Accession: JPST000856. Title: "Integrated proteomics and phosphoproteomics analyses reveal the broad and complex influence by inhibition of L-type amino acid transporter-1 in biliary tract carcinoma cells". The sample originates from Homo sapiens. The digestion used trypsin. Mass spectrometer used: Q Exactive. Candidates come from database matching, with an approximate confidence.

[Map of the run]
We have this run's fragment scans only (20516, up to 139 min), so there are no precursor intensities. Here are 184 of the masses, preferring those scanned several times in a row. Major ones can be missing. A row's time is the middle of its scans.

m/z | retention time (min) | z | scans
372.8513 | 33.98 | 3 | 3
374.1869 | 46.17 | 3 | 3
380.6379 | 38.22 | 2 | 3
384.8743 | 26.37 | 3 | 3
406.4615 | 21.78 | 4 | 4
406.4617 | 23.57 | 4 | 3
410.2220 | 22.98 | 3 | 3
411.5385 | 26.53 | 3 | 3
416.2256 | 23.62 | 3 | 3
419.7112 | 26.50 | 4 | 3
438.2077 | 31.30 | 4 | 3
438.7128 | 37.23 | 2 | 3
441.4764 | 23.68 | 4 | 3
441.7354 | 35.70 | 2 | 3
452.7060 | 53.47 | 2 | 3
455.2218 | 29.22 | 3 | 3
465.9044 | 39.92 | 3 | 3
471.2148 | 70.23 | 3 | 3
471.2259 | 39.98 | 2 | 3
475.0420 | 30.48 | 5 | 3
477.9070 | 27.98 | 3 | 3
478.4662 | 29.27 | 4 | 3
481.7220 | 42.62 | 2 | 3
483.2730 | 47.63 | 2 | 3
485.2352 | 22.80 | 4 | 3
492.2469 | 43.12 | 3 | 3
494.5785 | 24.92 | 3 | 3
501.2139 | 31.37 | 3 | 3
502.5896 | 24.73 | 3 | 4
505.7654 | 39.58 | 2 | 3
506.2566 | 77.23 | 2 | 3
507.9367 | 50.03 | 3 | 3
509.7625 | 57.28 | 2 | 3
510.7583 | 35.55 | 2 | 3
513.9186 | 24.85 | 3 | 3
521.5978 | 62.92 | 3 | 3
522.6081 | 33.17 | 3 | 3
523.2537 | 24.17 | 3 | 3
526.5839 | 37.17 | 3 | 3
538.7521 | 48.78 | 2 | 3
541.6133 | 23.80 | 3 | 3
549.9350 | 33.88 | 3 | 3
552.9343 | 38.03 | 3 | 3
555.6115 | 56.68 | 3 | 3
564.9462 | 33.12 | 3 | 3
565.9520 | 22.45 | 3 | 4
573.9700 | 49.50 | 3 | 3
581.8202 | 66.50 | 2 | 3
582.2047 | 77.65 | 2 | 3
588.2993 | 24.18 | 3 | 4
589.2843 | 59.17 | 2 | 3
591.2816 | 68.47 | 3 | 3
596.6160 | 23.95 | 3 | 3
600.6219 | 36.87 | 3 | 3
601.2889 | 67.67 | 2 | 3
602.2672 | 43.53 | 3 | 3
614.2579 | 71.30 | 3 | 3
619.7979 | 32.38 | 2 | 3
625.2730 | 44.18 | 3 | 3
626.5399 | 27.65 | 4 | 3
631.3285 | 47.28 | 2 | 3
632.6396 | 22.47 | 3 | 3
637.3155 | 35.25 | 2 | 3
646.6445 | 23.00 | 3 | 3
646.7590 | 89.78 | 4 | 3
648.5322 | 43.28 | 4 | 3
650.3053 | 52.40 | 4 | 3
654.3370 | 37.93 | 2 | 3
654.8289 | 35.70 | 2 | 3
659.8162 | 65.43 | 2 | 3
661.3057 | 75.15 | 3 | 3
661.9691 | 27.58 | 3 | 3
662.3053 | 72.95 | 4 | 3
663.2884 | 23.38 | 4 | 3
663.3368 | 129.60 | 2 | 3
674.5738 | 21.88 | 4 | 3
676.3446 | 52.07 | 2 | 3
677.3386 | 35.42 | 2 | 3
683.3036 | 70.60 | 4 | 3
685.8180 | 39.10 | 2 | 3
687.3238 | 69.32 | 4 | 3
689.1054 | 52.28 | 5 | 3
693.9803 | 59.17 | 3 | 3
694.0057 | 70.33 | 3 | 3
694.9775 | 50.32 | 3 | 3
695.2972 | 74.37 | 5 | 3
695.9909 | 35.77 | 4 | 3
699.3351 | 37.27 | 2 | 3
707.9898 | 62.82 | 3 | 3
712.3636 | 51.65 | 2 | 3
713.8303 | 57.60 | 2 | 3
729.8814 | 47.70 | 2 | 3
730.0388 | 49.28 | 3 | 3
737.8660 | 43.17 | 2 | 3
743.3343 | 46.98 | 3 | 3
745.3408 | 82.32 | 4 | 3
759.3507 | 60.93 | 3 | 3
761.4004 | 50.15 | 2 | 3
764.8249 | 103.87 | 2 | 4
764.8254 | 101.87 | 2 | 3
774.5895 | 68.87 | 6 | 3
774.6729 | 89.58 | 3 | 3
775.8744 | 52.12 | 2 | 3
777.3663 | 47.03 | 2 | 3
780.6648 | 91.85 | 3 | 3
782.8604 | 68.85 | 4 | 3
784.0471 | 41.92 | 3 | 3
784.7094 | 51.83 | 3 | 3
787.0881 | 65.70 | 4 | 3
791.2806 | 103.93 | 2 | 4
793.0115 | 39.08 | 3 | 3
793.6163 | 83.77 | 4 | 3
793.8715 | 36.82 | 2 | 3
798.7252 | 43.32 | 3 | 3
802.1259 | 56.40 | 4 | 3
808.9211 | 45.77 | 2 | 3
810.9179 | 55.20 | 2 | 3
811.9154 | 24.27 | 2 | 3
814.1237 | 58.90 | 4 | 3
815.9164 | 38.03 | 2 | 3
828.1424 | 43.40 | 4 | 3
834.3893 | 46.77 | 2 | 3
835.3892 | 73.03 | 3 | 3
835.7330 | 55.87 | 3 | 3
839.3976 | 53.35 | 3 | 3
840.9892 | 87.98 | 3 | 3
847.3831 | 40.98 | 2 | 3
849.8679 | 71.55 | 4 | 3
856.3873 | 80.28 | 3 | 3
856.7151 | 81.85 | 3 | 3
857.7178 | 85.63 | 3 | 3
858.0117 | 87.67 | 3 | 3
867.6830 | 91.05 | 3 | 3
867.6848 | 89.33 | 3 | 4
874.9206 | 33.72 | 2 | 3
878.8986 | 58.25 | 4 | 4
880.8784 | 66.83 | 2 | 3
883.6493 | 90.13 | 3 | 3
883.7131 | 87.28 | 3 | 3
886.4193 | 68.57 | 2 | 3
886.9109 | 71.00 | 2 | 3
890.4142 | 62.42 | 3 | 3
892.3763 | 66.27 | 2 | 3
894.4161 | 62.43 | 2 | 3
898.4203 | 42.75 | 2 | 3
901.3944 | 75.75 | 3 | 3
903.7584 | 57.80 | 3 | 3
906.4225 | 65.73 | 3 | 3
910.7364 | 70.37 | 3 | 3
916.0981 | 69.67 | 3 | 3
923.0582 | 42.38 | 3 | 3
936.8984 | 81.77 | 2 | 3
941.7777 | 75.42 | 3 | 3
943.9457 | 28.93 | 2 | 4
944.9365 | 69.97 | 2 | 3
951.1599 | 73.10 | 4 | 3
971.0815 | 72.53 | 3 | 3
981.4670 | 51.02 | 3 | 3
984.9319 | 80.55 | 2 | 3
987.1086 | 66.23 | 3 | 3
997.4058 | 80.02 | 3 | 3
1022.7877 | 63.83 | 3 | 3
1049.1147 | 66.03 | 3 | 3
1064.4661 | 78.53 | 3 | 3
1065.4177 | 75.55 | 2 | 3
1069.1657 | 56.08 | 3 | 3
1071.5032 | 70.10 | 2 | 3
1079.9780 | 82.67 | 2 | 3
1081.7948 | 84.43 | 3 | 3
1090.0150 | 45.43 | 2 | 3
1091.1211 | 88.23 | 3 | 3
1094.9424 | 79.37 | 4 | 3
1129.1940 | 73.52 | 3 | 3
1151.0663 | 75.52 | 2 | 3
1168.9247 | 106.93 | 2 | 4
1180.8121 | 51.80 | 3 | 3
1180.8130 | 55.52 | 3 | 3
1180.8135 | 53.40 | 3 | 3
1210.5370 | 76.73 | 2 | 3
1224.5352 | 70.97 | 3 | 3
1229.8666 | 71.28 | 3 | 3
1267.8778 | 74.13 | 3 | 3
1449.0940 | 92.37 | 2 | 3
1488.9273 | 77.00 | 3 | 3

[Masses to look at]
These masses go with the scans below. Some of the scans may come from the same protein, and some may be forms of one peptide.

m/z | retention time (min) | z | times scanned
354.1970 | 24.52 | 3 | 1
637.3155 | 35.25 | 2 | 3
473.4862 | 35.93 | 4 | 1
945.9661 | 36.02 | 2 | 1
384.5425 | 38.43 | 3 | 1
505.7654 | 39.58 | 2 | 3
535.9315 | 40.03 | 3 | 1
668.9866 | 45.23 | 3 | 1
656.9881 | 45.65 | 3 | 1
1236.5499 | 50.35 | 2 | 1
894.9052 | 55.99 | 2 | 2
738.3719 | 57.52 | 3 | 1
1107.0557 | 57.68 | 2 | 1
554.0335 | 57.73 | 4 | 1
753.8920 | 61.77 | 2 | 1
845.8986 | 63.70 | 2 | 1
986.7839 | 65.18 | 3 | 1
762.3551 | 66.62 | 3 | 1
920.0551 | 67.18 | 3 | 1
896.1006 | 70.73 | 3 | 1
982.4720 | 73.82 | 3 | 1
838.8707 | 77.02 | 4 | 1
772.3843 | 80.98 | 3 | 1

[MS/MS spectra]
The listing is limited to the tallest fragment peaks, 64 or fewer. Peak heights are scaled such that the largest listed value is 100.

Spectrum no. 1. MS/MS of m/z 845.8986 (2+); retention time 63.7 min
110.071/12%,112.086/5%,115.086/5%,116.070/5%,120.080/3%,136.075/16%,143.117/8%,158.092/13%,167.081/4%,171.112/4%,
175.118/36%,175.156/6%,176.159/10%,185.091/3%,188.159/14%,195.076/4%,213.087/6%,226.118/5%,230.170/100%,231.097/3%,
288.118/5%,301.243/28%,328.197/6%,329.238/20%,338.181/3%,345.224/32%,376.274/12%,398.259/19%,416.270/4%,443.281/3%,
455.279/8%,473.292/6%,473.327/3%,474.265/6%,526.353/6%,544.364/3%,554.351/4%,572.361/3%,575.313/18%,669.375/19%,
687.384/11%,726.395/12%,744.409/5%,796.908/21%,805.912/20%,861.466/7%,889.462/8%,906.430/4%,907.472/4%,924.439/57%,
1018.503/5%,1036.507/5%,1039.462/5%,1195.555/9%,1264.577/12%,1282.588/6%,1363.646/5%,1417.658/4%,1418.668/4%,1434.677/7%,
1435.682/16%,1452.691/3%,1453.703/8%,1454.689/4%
Rank 1: [TMT6plex]-VS[Phospho]GVDGYETEGIR
Certainty: secure, 99%
Interpreted peaks: intact tag at 230.170, y8 at 924.439, y1 at 175.118, y3 at 345.224, a1 at 301.243, precursor-H3PO4^2 at 796.908, b1 at 329.238, b2-H3PO4 at 398.259, b5-H3PO4 at 669.375, y5 at 575.313, Y immonium at 136.075, y1-NH3 at 158.092, y12-H3PO4 at 1264.577, b6-H3PO4 at 726.395, y11 at 1195.555, int. GI-CO at 143.117, b7-H3PO4 at 889.462, b3-H3PO4 at 455.279, y3-NH3 at 328.197, int. ET-H2O at 213.087, y4 at 474.265, y9 at 1039.462, R-NH3 immonium at 112.086, int. TEG at 288.118, b8-H3PO4 at 1018.503, int. GI at 171.112, b4-H3PO4 at 554.351, y8-H2O at 906.430, int. ET at 231.097

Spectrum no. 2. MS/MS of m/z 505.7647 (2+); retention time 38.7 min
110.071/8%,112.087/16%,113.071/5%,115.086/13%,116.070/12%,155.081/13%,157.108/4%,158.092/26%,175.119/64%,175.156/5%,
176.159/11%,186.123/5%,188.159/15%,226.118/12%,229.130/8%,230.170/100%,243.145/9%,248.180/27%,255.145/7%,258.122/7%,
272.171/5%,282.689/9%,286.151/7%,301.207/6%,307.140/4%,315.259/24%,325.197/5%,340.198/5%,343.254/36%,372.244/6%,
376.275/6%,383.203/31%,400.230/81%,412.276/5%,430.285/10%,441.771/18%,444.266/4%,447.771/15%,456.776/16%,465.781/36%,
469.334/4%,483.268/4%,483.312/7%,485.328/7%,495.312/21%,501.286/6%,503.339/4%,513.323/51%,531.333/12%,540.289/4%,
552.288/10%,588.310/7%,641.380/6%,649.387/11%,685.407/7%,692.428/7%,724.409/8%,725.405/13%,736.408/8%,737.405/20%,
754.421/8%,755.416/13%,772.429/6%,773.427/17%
Rank 1: [TMT6plex]-LST[Phospho]PGAR
Certainty: secure, 98%
Interpreted peaks: intact tag at 230.170, y4 at 400.230, y1 at 175.119, b3-H3PO4 at 513.323, b1 at 343.254, y4-NH3 at 383.203, y1-NH3 at 158.092, a1 at 315.259, precursor-H3PO4^2 at 456.776, R-NH3 immonium at 112.087, int. PGA at 226.118, b2 at 430.285, y2-NH3 at 229.130, y3-NH3 at 286.151, b2-H2O at 412.276, y5-H3PO4 at 483.268, y1-H2O at 157.108

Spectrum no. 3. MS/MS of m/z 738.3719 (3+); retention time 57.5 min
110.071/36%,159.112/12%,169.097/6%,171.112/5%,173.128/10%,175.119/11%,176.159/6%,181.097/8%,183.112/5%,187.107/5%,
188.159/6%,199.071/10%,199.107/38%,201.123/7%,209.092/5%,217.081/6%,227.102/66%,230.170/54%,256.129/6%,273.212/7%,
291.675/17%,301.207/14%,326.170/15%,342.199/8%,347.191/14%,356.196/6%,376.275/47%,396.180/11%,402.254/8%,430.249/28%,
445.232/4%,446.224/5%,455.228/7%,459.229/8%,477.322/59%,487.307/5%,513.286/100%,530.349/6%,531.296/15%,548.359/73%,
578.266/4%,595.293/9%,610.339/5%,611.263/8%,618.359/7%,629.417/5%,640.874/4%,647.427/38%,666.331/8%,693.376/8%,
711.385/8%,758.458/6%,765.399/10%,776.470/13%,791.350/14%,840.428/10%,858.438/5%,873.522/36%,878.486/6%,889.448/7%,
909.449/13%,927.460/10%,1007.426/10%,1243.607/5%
Rank 1: [TMT6plex]-AET[Phospho]PTESVSEPEVATK[TMT6plex]
Certainty: probable, 95%
Interpreted peaks: b3-H3PO4 at 513.286, y3 at 548.359, int. EP at 227.102, y2 at 477.322, intact tag at 230.170, y1 at 376.275, y4 at 647.427, int. PT at 199.107, y6 at 873.522, b2 at 430.249, int. PEV at 326.170, b1 at 301.207, b5-H2O at 791.350, y5 at 776.470, int. SV-CO at 159.112, b7-H2O at 1007.426, int. ES-H2O at 199.071, b7-H3PO4 at 927.460, b6-H3PO4 at 840.428, y14^3 at 595.293, a2 at 402.254, b5-H3PO4 at 711.385, int. PT-H2O at 181.097, b3 at 611.263, a1 at 273.212, int. ES at 217.081, y3-H2O at 530.349, int. SV-H2O at 169.097, y5-H2O at 758.458, int. EP-H2O at 209.092, b4-H3PO4 at 610.339, int. SV at 187.107, y4-H2O at 629.417, int. VA at 171.112

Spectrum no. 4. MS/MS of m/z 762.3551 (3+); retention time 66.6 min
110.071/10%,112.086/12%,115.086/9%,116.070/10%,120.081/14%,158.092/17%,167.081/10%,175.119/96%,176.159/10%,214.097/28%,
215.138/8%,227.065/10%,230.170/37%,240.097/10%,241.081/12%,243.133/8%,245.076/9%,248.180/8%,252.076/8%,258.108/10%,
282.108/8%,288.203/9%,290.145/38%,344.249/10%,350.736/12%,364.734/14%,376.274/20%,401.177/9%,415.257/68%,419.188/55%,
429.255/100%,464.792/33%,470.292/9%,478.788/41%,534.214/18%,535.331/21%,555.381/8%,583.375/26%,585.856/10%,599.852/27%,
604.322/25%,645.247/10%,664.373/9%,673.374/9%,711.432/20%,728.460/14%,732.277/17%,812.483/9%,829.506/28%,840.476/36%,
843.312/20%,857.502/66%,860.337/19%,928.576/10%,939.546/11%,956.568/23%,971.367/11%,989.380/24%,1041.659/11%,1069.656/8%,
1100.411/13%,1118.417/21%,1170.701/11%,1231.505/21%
Rank 1: [TMT6plex]-RTIQEVLEEQS[Phospho]EDEDR
Certainty: secure, 99%
Interpreted peaks: b5^2 at 429.255, y1 at 175.119, b5 at 857.502, y3 at 419.188, b6^2 at 478.788, y2 at 290.145, intact tag at 230.170, b5-NH3 at 840.476, a5 at 829.506, b8^2 at 599.852, b3-NH3 at 583.375, y8-H3PO4 at 989.380, b6 at 956.568, y9-H3PO4 at 1118.417, y10-H3PO4 at 1231.505, b7^2 at 535.331, b4-NH3 at 711.432, y7-H3PO4 at 860.337, y4 at 534.214, y6-H3PO4 at 732.277, y1-NH3 at 158.092, b4 at 728.460, b4^2 at 364.734, R-NH3 immonium at 112.086, a7 at 1041.659, b6-NH3 at 939.546, a6 at 928.576, int. QE-H2O at 240.097, int. ED-H2O at 227.065, int. QE at 258.108, y5-H2O at 645.247, b2-NH3 at 470.292, int. ED at 245.076, y3-H2O at 401.177, b9^2 at 664.373, b7 at 1069.656, int. TI at 215.138, int. LE at 243.133

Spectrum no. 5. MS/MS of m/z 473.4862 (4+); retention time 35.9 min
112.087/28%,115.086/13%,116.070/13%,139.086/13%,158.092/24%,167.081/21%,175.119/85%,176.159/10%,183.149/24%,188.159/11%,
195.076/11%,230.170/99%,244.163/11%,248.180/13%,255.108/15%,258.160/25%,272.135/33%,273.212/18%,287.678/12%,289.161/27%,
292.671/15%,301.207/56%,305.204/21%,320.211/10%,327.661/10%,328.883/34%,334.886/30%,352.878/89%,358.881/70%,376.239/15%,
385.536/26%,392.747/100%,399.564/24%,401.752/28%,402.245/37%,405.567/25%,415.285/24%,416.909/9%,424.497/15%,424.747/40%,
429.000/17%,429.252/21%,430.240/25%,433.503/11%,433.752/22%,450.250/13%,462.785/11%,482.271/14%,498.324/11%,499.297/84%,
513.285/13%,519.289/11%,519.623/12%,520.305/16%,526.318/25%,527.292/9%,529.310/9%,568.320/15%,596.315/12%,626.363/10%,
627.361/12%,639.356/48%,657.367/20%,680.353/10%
Rank 1: [TMT6plex]-ERS[Phospho]K[TMT6plex]DAS[Phospho]PINR
Certainty: secure, 99%
Interpreted peaks: intact tag at 230.170, y1 at 175.119, y4 at 499.297, y6-H3PO4 at 639.356, y3 at 402.245, y2-NH3 at 272.135, R-NH3 immonium at 112.087, y2 at 289.161, b5^3 at 385.536, b2^2 at 258.160, y1-NH3 at 158.092, b3-H3PO4^2 at 292.671, y5-H3PO4 at 568.320, y4-NH3 at 482.271

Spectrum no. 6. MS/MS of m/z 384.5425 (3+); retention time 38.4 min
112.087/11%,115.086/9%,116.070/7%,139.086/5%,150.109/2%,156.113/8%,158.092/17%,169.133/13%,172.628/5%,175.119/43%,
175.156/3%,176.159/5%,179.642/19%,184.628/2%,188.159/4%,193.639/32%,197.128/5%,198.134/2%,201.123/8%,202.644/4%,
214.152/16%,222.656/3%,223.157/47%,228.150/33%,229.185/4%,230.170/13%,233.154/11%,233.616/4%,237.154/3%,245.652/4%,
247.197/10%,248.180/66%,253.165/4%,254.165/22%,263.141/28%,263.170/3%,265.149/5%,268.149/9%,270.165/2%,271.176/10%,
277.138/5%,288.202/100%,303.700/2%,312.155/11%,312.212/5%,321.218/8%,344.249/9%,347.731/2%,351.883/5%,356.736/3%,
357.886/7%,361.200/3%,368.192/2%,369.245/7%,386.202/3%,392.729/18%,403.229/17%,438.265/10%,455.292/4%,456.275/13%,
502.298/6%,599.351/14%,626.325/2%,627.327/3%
Rank 1: [TMT6plex]-RS[Phospho]PVDLR
Certainty: secure, 99%
Interpreted peaks: y2 at 288.202, y1 at 175.119, b2-H3PO4^2 at 228.150, b1^2 at 193.639, y3 at 403.229, y1-NH3 at 158.092, y5 at 599.351, intact tag at 230.170, int. PVD at 312.155, R-NH3 immonium at 112.087, y2-NH3 at 271.176, y4 at 502.298, b2^2 at 277.138, precursor-H3PO4^3 at 351.883, b2-H3PO4 at 455.292, y3-NH3 at 386.202

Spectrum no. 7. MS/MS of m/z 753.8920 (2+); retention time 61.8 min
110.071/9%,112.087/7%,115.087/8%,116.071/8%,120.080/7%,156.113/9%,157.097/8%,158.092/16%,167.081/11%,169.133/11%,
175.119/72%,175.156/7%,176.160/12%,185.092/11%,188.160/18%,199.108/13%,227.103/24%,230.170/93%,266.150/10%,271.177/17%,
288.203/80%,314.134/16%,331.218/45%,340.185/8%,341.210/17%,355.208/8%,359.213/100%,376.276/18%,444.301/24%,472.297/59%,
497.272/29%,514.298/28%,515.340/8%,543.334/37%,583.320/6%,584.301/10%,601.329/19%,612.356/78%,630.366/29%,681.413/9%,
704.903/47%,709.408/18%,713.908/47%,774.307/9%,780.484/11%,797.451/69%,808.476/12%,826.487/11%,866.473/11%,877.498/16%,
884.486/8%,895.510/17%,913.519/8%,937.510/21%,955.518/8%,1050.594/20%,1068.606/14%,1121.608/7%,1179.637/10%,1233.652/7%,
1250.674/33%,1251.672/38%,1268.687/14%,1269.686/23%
Rank 1: [TMT6plex]-ELAS[Phospho]PVSPELR
Certainty: probable, 95%
Interpreted peaks: b1 at 359.213, intact tag at 230.170, y2 at 288.203, b4-H3PO4 at 612.356, y1 at 175.119, y7 at 797.451, b2 at 472.297, precursor-H3PO4^2 at 704.903, a1 at 331.218, b3 at 543.334, y4-NH3 at 497.272, y4 at 514.298, int. PE at 227.103, a2 at 444.301, y9-H3PO4 at 937.510, y10-H3PO4 at 1050.594, y5 at 601.329, b5-H3PO4 at 709.408, y2-NH3 at 271.177, b7-H3PO4 at 895.510, y1-NH3 at 158.092, int. SPE at 314.134, int. PE-CO at 199.108, b6-H3PO4 at 808.476, int. SP at 185.092, int. SP-H2O at 167.081, y8-H3PO4 at 866.473, y5-NH3 at 584.301, a3 at 515.340, int. PEL at 340.185, int. SP-CO at 157.097, b9-H3PO4 at 1121.608, R-NH3 immonium at 112.087, y5-H2O at 583.320

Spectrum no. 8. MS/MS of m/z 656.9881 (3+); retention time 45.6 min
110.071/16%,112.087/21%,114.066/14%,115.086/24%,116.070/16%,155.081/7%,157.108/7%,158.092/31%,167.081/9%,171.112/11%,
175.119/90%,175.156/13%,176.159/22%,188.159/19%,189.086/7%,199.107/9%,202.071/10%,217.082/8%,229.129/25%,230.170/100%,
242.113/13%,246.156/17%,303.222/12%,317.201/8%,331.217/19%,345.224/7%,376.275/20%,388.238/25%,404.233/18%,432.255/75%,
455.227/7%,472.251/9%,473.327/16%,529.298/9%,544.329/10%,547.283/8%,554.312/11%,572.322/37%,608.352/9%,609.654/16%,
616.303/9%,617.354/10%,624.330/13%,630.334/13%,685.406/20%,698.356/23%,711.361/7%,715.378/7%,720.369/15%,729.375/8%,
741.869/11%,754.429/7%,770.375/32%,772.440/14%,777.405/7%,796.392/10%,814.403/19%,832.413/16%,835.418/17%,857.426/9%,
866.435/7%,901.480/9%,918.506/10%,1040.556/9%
Rank 1: [TMT6plex]-TGPSLSERPTS[Phospho]DSVAR
Certainty: probable, 85%
Next best: [TMT6plex]-TGPSLSERPT[Phospho]SDSVAR (outside chance, 15%)
The site of the modification is ambiguous.
Interpreted peaks (top candidate): intact tag at 230.170, y1 at 175.119, y4 at 432.255, b4 at 572.322, y1-NH3 at 158.092, b2 at 388.238, y2-NH3 at 229.129, R-NH3 immonium at 112.087, b5 at 685.406, y8-H3PO4 at 814.403, b1 at 331.217, y2 at 246.156, b12-H3PO4^2 at 720.369, b6 at 772.440, int. GPS at 242.113, precursor-H3PO4^3 at 624.330, a1 at 303.222, b4-H2O at 554.312, int. VA at 171.112, a4 at 544.329, b8^2 at 529.298, int. PT at 199.107, y6-H3PO4 at 616.303, b8-NH3 at 1040.556, b7 at 901.480, int. SE at 217.082, y5 at 547.283, b6-H2O at 754.429, y3 at 345.224, y1-H2O at 157.108, int. SE-CO at 189.086, int. GP at 155.081

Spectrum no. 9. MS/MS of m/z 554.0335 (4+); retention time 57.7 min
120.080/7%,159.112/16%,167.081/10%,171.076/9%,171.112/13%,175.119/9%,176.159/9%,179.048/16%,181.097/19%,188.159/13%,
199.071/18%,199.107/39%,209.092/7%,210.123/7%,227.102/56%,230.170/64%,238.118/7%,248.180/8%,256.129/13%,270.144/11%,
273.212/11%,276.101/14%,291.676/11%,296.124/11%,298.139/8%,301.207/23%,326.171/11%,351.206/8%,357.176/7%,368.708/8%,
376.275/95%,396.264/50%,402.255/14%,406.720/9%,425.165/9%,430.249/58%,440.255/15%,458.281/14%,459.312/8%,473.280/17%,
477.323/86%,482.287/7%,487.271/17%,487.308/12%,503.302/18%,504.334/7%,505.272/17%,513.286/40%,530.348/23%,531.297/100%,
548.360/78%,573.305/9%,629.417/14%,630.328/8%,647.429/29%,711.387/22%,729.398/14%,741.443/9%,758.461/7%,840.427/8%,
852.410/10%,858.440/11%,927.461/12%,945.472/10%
The same neutral mass as scan 3, at another charge and at about the same time. A modification may sit on another residue here, which would move the fragments between the two sites. Shared peaks include that scan's b1, b2, y1, y2, y3 and y4.
Rank 1: [TMT6plex]-AETPTESVS[Phospho]EPEVATK[TMT6plex]
Certainty: favoured, 80%
Next best: [TMT6plex]-AETPTES[Phospho]VSEPEVATK[TMT6plex] (outside chance, 10%)
The site of the modification is ambiguous.
Interpreted peaks (top candidate): b3 at 531.297, y1 at 376.275, y2 at 477.323, y3 at 548.360, intact tag at 230.170, b2 at 430.249, int. EP at 227.102, b3-H2O at 513.286, int. TP at 199.107, y4 at 647.429, y3-H2O at 530.348, b1 at 301.207, b5-H2O at 711.387, int. TP-H2O at 181.097, a3 at 503.302, a2 at 402.255, b5 at 729.398, y4-H2O at 629.417, int. VA at 171.112, b7-H2O at 927.461, int. PEV at 326.171, b6 at 858.440, a1 at 273.212, b7 at 945.472, y2-H2O at 459.312, b6-H2O at 840.427, y5-H2O at 758.461, int. EP-H2O at 209.092

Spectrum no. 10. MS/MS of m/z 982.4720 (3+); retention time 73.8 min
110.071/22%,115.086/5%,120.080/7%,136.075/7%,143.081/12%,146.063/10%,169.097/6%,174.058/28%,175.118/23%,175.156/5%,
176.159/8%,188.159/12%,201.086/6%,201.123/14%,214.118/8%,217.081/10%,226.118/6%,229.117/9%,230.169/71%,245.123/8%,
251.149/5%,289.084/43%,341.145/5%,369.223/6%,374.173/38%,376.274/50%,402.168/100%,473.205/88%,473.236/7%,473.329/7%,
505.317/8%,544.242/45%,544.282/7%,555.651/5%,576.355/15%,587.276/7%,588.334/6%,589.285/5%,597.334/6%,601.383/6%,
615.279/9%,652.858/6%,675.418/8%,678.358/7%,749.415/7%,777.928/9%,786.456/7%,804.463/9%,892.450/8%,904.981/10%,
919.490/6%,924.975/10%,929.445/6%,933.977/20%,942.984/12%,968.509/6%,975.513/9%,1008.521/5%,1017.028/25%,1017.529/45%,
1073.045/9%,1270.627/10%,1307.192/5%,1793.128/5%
Rank 1: [Acetyl]-MDLAAAAEPGAGS[Phospho]QHLEVRDEVAEK[TMT6plex]
Certainty: secure, 99%
Interpreted peaks: b3 at 402.168, b4 at 473.205, intact tag at 230.169, y1 at 376.274, b5 at 544.242, y17-H3PO4^2 13C at 1017.529, b2 at 289.084, a3 at 374.173, b1 at 174.058, y17-H3PO4^2 at 1017.028, H immonium at 110.071, y3 at 576.355, int. DL-CO at 201.123, int. AA at 143.081, a1 at 146.063, y5 at 804.463, b6 at 615.279, int. DL at 229.117, y2 at 505.317, y4 at 675.418, int. AAA at 214.118, y5-H2O at 786.456, y6 at 919.490, y16-H3PO4^2 at 968.509, int. AE at 201.086, int. PGA at 226.118, int. HL at 251.149, int. AA-CO at 115.086

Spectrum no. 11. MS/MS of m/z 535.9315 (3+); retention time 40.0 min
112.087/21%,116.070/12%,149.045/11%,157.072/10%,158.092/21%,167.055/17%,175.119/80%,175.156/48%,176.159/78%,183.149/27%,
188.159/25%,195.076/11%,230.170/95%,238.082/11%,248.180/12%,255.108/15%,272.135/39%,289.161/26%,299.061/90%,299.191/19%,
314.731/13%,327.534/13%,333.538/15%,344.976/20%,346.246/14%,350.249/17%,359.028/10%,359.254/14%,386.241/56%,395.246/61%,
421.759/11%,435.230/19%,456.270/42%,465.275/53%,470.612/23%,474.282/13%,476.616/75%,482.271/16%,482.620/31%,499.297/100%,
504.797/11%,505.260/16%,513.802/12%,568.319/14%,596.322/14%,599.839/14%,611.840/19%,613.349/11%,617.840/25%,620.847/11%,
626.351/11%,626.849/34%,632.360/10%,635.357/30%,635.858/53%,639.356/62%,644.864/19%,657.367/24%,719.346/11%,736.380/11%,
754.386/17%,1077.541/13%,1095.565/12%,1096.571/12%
Compared with scan 5, the neutral mass is about 285.14 Da lighter. Shared peaks include scan 5's y1, y2 and y4.
Rank 1: [TMT6plex]-S[Phospho]K[TMT6plex]DAS[Phospho]PINR
Certainty: secure, 99%
Interpreted peaks: y4 at 499.297, intact tag at 230.170, y1 at 175.119, y6-H3PO4 at 639.356, b3-H3PO4^2 at 386.241, y2-NH3 at 272.135, y2 at 289.161, y1-NH3 at 158.092, R-NH3 immonium at 112.087, b3^2 at 435.230, y7-H3PO4 at 754.386, b5-H3PO4^2 at 505.260, y4-NH3 at 482.271, y5-H3PO4 at 568.319, b4-H3PO4^2 at 421.759

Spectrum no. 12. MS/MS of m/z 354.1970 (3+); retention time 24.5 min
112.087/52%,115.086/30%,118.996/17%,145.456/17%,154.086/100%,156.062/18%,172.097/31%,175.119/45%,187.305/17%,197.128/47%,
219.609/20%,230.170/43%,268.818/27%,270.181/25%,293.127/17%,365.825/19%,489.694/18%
Rank 1: not identified

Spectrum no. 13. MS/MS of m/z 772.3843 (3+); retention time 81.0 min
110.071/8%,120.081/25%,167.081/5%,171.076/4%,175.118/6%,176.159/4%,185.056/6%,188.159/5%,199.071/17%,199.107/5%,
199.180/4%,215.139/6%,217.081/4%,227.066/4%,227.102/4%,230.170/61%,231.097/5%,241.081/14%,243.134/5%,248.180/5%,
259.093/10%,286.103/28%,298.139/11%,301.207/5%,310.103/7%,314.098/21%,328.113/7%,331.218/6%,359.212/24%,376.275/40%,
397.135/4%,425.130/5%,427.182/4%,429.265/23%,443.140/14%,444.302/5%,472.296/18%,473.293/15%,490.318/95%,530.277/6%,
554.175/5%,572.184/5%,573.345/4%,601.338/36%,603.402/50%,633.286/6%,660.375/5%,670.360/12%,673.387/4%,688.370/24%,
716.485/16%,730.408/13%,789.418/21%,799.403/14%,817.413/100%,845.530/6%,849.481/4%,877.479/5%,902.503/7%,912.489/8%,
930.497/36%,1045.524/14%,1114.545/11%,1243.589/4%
Rank 1: [TMT6plex]-EIESEIDS[Phospho]EEELINK[TMT6plex]
Certainty: secure, 99%
Interpreted peaks: b5 at 817.413, y2 at 490.318, intact tag at 230.170, y3 at 603.402, y1 at 376.275, b6 at 930.497, b3 at 601.338, b4 at 688.370, b1 at 359.212, a5 at 789.418, b2 at 472.296, int. ES-H2O at 199.071, y4 at 716.485, y2-NH3 at 473.293, b5-H2O at 799.403, int. EE-H2O at 241.081, b7 at 1045.524, b4-H2O at 670.360, b8-H3PO4 at 1114.545, int. EE at 259.093, b6-H2O at 912.489, a6 at 902.503, y5 at 845.530, int. IE-CO at 215.139, a1 at 331.218, a2 at 444.302, int. IE at 243.134, int. EE-CO at 231.097, a4 at 660.375, b9-H3PO4 at 1243.589, int. ES at 217.081, a3 at 573.345

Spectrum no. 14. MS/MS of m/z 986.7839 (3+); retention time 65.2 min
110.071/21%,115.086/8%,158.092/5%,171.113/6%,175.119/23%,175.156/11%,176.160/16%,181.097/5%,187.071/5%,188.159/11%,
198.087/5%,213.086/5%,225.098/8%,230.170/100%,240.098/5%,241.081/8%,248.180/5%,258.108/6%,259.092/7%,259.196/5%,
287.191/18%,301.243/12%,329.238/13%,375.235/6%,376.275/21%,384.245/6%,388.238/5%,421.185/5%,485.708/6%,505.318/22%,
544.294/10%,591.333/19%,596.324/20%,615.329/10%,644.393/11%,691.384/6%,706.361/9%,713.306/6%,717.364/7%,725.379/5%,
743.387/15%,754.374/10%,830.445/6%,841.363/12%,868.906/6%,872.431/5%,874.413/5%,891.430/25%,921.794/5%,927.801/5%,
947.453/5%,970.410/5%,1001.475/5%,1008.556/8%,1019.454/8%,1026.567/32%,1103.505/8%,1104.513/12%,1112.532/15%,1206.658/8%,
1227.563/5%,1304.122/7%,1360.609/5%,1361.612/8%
Rank 1: no reliable match

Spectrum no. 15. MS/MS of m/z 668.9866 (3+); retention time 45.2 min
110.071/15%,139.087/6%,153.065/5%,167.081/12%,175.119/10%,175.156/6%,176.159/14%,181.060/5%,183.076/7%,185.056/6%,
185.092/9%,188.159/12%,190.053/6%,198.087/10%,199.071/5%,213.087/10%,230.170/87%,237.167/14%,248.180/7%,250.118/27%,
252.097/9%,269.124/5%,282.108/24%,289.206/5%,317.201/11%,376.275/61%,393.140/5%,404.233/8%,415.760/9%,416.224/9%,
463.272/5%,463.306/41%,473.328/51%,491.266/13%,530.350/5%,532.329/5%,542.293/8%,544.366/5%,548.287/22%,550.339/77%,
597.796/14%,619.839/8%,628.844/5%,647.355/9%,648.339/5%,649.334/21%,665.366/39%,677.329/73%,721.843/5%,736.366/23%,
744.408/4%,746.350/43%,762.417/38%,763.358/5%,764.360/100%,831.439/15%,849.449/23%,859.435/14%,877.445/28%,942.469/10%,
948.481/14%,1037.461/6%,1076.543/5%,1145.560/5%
Rank 1: [TMT6plex]-SSSGESLAQS[Phospho]PDSSK[TMT6plex]
Certainty: secure, 99%
Interpreted peaks: b6 at 764.360, intact tag at 230.170, y3 at 550.339, b5 at 677.329, y1 at 376.275, b6-H2O at 746.350, y2 at 463.306, y4 at 665.366, y5 at 762.417, b7 at 877.445, a6 at 736.366, a7 at 849.449, b4 at 548.287, a5 at 649.334, y6-H3PO4 at 831.439, b8 at 948.481, b7-H2O at 859.435, b3 at 491.266, b1 at 317.201, int. PD at 213.087, y6-H3PO4^2 at 416.224, int. PD-CO at 185.092, y4-H2O at 647.355, b2 at 404.233, y3-H2O at 532.329, b10-H3PO4 at 1145.560, a1 at 289.206, y4-NH3 at 648.339, b9 at 1076.543, a3 at 463.272, y5-H2O at 744.408

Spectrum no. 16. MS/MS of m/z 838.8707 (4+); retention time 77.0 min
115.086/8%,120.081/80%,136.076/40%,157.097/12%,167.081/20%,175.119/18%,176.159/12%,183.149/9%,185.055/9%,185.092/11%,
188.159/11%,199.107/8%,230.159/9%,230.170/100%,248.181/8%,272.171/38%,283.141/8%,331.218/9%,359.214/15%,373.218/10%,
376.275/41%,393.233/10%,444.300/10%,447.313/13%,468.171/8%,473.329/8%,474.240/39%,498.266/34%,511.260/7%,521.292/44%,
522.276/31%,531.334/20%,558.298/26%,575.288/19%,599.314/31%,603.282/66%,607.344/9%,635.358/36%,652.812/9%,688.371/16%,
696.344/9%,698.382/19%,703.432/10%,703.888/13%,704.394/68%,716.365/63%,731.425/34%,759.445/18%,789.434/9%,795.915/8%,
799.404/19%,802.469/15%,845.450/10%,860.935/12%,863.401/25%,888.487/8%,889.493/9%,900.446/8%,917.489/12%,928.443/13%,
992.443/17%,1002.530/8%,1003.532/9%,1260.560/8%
Rank 1: no reliable match

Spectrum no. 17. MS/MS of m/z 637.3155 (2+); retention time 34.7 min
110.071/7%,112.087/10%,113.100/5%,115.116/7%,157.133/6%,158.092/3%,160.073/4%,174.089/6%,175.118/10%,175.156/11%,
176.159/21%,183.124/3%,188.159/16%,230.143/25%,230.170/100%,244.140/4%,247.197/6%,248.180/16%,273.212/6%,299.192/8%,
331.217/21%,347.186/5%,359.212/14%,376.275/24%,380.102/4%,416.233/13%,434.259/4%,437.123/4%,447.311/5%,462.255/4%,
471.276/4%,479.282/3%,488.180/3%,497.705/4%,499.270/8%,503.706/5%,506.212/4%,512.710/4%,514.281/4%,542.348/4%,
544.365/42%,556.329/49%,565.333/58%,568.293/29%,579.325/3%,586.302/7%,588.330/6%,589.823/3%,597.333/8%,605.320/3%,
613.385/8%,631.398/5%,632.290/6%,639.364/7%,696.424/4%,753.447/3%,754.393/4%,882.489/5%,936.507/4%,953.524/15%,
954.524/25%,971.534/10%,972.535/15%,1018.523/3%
Rank 1: [TMT6plex]-EGM[Oxidation]S[Phospho]PAK[TMT6plex]
Certainty: secure, 99%
Interpreted peaks: intact tag at 230.170, y3 at 544.365, y1 at 376.275, a1 at 331.217, b1 at 359.212, b2 at 416.233, b3-CH4SO at 499.270, y4-H3PO4 at 613.385, precursor-H3PO4^2 at 588.330, b4-H3PO4 at 632.290, y2 at 447.311, precursor-CH4SO^2 at 605.320

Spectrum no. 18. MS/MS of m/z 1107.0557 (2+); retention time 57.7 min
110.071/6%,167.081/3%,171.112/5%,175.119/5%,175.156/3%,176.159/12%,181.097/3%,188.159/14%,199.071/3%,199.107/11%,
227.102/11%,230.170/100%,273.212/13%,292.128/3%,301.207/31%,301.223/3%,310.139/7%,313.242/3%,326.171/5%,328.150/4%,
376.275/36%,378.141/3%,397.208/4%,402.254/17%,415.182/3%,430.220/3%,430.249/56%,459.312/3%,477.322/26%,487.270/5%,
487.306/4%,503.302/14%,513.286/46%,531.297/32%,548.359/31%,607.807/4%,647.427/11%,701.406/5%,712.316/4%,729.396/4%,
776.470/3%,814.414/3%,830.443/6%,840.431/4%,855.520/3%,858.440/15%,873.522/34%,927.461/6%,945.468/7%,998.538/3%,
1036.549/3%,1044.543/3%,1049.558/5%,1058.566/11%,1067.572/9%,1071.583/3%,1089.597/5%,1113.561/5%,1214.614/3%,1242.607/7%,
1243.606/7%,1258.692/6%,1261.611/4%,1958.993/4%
The same neutral mass as scan 3, in a different charge state and at about the same time. A modification may sit on another residue here, which would move the fragments between the two sites. Recurring here: scan 3's b1, b2, y1, y2, y3, y4, y5 and y6.
Rank 1: [TMT6plex]-AETPTESVS[Phospho]EPEVATK[TMT6plex]
Certainty: probable, 95%
Next best: [TMT6plex]-AETPTES[Phospho]VSEPEVATK[TMT6plex] (outside chance, 5%)
The site of the modification is ambiguous.
Interpreted peaks (top candidate): intact tag at 230.170, b2 at 430.249, b3-H2O at 513.286, y1 at 376.275, y6 at 873.522, b3 at 531.297, b1 at 301.207, y3 at 548.359, y2 at 477.322, a2 at 402.254, b6 at 858.440, a3 at 503.302, a1 at 273.212, y4 at 647.427, int. EP at 227.102, int. TP at 199.107, int. ETP-H2O at 310.139, b10-H3PO4 13C at 1243.606, b7 at 945.468, b10-H3PO4 at 1242.607, b7-H2O at 927.461, a6 at 830.443, int. PEV at 326.171, a5 at 701.406, b9-H3PO4 at 1113.561, int. VA at 171.112, int. ETP at 328.150, b6-H2O at 840.431, b5 at 729.396, int. PEVA at 397.208, y8-H3PO4 at 1071.583, int. PTES at 415.182, y2-H2O at 459.312, b8 at 1044.543, y5 at 776.470, int. TP-H2O at 181.097

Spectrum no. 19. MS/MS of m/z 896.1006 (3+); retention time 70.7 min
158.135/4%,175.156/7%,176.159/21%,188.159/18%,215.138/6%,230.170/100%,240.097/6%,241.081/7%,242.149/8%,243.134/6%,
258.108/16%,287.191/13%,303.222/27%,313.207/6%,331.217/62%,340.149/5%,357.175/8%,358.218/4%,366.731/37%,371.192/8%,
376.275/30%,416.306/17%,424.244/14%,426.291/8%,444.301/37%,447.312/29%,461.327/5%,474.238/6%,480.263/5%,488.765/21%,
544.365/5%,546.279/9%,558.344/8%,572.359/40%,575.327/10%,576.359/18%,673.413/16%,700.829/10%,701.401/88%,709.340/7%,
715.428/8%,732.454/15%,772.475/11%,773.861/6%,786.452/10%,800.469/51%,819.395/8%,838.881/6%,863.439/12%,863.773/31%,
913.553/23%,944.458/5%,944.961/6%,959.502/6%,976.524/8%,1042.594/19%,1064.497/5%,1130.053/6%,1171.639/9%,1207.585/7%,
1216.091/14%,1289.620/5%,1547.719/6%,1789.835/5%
Rank 1: [TMT6plex]-TIQEVLEEQS[Phospho]EDEDREAK[TMT6plex]
Certainty: secure, 99%
Interpreted peaks: intact tag at 230.170, b4 at 701.401, b1 at 331.217, b5 at 800.469, b3 at 572.359, y4^2 at 366.731, b2 at 444.301, precursor-H3PO4^3 13C at 863.773, y1 at 376.275, y2 at 447.312, a1 at 303.222, b6 at 913.553, y6^2 at 488.765, b7 at 1042.594, y3 at 576.359, a2 at 416.306, int. QE at 258.108, y4 at 732.454, y5^2 at 424.244, precursor-H3PO4^3 at 863.439, a5 at 772.475, y7^2 at 546.279, b8 at 1171.639, y6 at 976.524, int. IQ at 242.149, int. IQE at 371.192, b2-H2O at 426.291, y4-NH3 at 715.428, int. QEV at 357.175, y3-H2O at 558.344, y10-H3PO4^2 at 709.340, y14-H3PO4^2 13C at 944.961, int. LE at 243.134, int. QE-H2O at 240.097, y6-NH3 at 959.502, int. LE-CO at 215.138, y11-H3PO4^2 at 773.861, a3 at 544.365, y9-H3PO4 at 1289.620, y14-H3PO4^2 at 944.458, y4-NH3^2 at 358.218

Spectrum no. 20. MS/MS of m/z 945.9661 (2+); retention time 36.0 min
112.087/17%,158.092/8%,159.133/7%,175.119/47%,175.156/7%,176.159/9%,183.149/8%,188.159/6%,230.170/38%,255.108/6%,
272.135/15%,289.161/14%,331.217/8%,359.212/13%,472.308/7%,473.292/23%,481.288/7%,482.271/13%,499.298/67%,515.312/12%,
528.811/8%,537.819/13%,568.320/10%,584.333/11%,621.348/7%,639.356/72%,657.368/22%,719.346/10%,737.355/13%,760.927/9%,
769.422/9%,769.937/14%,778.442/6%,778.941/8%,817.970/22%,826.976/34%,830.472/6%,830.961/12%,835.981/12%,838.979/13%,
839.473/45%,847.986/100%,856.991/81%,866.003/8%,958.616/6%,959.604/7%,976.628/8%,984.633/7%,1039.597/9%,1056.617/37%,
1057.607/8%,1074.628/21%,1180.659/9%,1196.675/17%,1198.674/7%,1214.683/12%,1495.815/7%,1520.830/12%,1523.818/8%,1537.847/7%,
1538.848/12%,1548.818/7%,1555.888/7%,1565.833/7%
The same neutral mass as scan 5, at another charge and at about the same time. Shared peaks include that scan's y1, y2 and y4.
Rank 1: [TMT6plex]-ERS[Phospho]K[TMT6plex]DAS[Phospho]PINR
Certainty: secure, 99%
Interpreted peaks: y6-H3PO4 at 639.356, y4 at 499.298, y1 at 175.119, intact tag at 230.170, b5-H3PO4 at 1056.617, R-NH3 immonium at 112.087, y2-NH3 at 272.135, y2 at 289.161, y4-NH3 at 482.271, b1 at 359.212, b2 at 515.312, b3-H3PO4 at 584.333, y5-H3PO4 at 568.320, b5-H3PO4^2 at 528.811, a1 at 331.217, y1-NH3 at 158.092, y4-H2O at 481.288

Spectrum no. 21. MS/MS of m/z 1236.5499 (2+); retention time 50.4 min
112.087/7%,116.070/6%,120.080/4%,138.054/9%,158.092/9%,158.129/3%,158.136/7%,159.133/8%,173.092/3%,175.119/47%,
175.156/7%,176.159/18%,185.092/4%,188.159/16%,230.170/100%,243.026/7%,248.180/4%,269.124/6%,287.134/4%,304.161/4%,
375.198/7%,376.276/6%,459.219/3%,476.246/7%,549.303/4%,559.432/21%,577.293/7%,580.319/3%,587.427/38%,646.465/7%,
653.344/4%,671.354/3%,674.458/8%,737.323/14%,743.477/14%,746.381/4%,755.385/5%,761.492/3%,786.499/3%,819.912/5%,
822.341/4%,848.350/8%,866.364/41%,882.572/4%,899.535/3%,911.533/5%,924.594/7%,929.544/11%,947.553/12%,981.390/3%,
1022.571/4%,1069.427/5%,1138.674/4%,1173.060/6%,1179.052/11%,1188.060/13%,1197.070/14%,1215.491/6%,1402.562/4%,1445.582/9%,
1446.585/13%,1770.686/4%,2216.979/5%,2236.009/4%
Rank 1: [TMT6plex]-K[TMT6plex]SSADT[Phospho]EFSDEC[Carbamidomethyl]TTAER
Certainty: uncertain, 50%
Next best: [TMT6plex]-K[TMT6plex]SS[Phospho]ADTEFSDEC[Carbamidomethyl]TTAER (uncertain, 50%)
The site of the modification is ambiguous.
Interpreted peaks (top candidate): intact tag at 230.170, y1 at 175.119, y7 at 866.364, b1 at 587.427, a1 at 559.432, y6 at 737.323, b3-H2O at 743.477, b5 at 947.553, b5-H2O at 929.544, y1-NH3 at 158.092, b2 at 674.458, y7-H2O at 848.350, y3 at 375.198, R-NH3 immonium at 112.087, y5 at 577.293, y4 at 476.246, a2 at 646.465, y10 at 1215.491, y2-NH3 at 287.134, F immonium at 120.080, y2 at 304.161, int. TA at 173.092, b3 at 761.492, y4-NH3 at 459.219, y8 at 981.390

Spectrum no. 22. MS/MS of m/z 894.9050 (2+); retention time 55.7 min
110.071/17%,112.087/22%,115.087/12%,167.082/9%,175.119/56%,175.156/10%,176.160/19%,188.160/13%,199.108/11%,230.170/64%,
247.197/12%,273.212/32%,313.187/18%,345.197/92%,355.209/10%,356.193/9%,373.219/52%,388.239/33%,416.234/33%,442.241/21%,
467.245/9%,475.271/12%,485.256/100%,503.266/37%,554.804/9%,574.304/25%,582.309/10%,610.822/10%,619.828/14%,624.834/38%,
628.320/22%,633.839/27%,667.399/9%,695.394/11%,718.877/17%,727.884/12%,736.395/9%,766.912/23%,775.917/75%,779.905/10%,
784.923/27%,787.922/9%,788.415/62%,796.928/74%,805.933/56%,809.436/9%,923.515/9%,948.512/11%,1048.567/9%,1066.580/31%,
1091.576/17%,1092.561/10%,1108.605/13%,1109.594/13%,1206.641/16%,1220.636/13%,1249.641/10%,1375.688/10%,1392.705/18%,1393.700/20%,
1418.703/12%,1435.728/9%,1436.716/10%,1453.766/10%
Rank 1: [TMT6plex]-DAS[Phospho]PINRWS[Phospho]PTR
Certainty: secure, 99%
Interpreted peaks: b3-H3PO4 at 485.256, b1 at 345.197, intact tag at 230.170, y1 at 175.119, y3 at 373.219, a2 at 388.239, b2 at 416.234, R-NH3 immonium at 112.087, y5-H3PO4 at 628.320, y4-H3PO4 at 442.241, y9-H3PO4 at 1108.605, b5-H3PO4 at 695.394, y3-H2O at 355.209, b4-H3PO4 at 582.309, y9-H3PO4^2 at 554.804, y3-NH3 at 356.193, b6-H3PO4 at 809.436

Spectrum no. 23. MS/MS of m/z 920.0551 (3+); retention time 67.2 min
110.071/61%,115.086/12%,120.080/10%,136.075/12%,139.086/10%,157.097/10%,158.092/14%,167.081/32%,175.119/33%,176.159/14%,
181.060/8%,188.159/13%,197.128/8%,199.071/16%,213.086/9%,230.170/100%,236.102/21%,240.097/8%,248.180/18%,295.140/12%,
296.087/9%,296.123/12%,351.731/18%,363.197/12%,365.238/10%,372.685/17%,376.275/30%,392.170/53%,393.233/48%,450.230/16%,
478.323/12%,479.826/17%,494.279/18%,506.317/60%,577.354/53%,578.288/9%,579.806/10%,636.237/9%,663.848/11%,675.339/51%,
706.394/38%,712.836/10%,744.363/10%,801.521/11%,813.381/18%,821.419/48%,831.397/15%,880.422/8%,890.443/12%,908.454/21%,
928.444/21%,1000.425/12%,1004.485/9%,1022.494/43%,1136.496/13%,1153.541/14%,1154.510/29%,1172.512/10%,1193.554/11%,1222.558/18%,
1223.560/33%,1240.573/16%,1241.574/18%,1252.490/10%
Rank 1: [TMT6plex]-YLAEDSNMSVPS[Phospho]EPSS[Phospho]PQSSTR
Certainty: uncertain, 50%
Next best: [TMT6plex]-YLAEDSNMS[Phospho]VPSEPSS[Phospho]PQSSTR (uncertain, 45%)
The site of the modification is ambiguous.
Interpreted peaks (top candidate): intact tag at 230.170, b2 at 506.317, b3 at 577.354, y6 at 675.339, b5 at 821.419, b1 at 393.233, b7 at 1022.494, b4 at 706.394, y1 at 175.119, b6 at 908.454, y9-H3PO4 at 928.444, b9-H2O at 1222.558, b9 13C at 1241.574, y7-H3PO4^2 at 372.685, y4 at 450.230, b9 at 1240.573, y8-H3PO4 at 831.397, b8 at 1153.541, y1-NH3 at 158.092, b6-H2O at 890.443, Y immonium at 136.075, a2 at 478.323, y3 at 363.197, a1 at 365.238, y7-H3PO4 at 744.363, y5 at 578.288, b7-H2O at 1004.485, int. VP at 197.128

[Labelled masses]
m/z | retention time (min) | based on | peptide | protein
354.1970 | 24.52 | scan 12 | unknown | -
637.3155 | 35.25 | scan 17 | [TMT6plex]-EGM[Oxidation]S[Phospho]PAK[TMT6plex] | PRP4K
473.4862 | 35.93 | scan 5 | [TMT6plex]-ERS[Phospho]K[TMT6plex]DAS[Phospho]PINR | PRP4K
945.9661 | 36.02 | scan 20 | [TMT6plex]-ERS[Phospho]K[TMT6plex]DAS[Phospho]PINR | PRP4K
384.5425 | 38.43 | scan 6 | [TMT6plex]-RS[Phospho]PVDLR | PRP4K
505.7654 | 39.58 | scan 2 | [TMT6plex]-LST[Phospho]PGAR | MCM6
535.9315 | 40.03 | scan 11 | [TMT6plex]-S[Phospho]K[TMT6plex]DAS[Phospho]PINR | PRP4K
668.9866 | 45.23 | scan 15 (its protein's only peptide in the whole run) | [TMT6plex]-SSSGESLAQS[Phospho]PDSSK[TMT6plex] | CCSER2 (rests on one peptide)
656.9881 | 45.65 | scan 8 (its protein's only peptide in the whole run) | [TMT6plex]-TGPSLSERPTS[Phospho]DSVAR (site uncertain) | RASSF8 (rests on one peptide)
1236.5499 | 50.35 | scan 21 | [TMT6plex]-K[TMT6plex]SSADT[Phospho]EFSDEC[Carbamidomethyl]TTAER (site uncertain) | YTHDC2
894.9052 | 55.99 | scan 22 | [TMT6plex]-DAS[Phospho]PINRWS[Phospho]PTR | PRP4K
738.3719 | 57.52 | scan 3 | [TMT6plex]-AET[Phospho]PTESVSEPEVATK[TMT6plex] | LIG1
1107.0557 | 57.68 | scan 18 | [TMT6plex]-AETPTESVS[Phospho]EPEVATK[TMT6plex] (site uncertain) | LIG1
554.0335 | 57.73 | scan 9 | [TMT6plex]-AETPTESVS[Phospho]EPEVATK[TMT6plex] (site uncertain) | LIG1
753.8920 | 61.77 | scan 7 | [TMT6plex]-ELAS[Phospho]PVSPELR | UBR4
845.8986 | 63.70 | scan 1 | [TMT6plex]-VS[Phospho]GVDGYETEGIR | MCM6
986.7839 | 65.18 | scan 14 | unknown | -
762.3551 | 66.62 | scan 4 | [TMT6plex]-RTIQEVLEEQS[Phospho]EDEDR | LIG1
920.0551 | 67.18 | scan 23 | [TMT6plex]-YLAEDSNMSVPS[Phospho]EPSS[Phospho]PQSSTR (site uncertain) | PRP4K
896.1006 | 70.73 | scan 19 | [TMT6plex]-TIQEVLEEQS[Phospho]EDEDREAK[TMT6plex] | LIG1
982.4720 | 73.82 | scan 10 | [Acetyl]-MDLAAAAEPGAGS[Phospho]QHLEVRDEVAEK[TMT6plex] | MCM6
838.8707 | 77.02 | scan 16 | unknown | -
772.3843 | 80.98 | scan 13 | [TMT6plex]-EIESEIDS[Phospho]EEELINK[TMT6plex] | MCM6

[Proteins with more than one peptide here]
- Scans 1, 2, 10 and 13: 4 peptides of DNA replication licensing factor MCM6 (MCM6, Q14566). These scans cover residues 1-25, 257-263, 270-282 and 755-769 of its 821 residues.
- Scans 3, 4, 9, 18 and 19: 3 peptides of DNA ligase 1 (LIG1, P18858). These scans cover residues 131-149 and 193-208 of its 919 residues.
- Scans 5, 6, 11, 17, 20, 22 and 23: 6 peptides of Serine/threonine-protein kinase PRP4 homolog (PRP4K, Q13523). These scans cover residues 90-96, 293-299, 425-440 and 554-575 of its 1007 residues.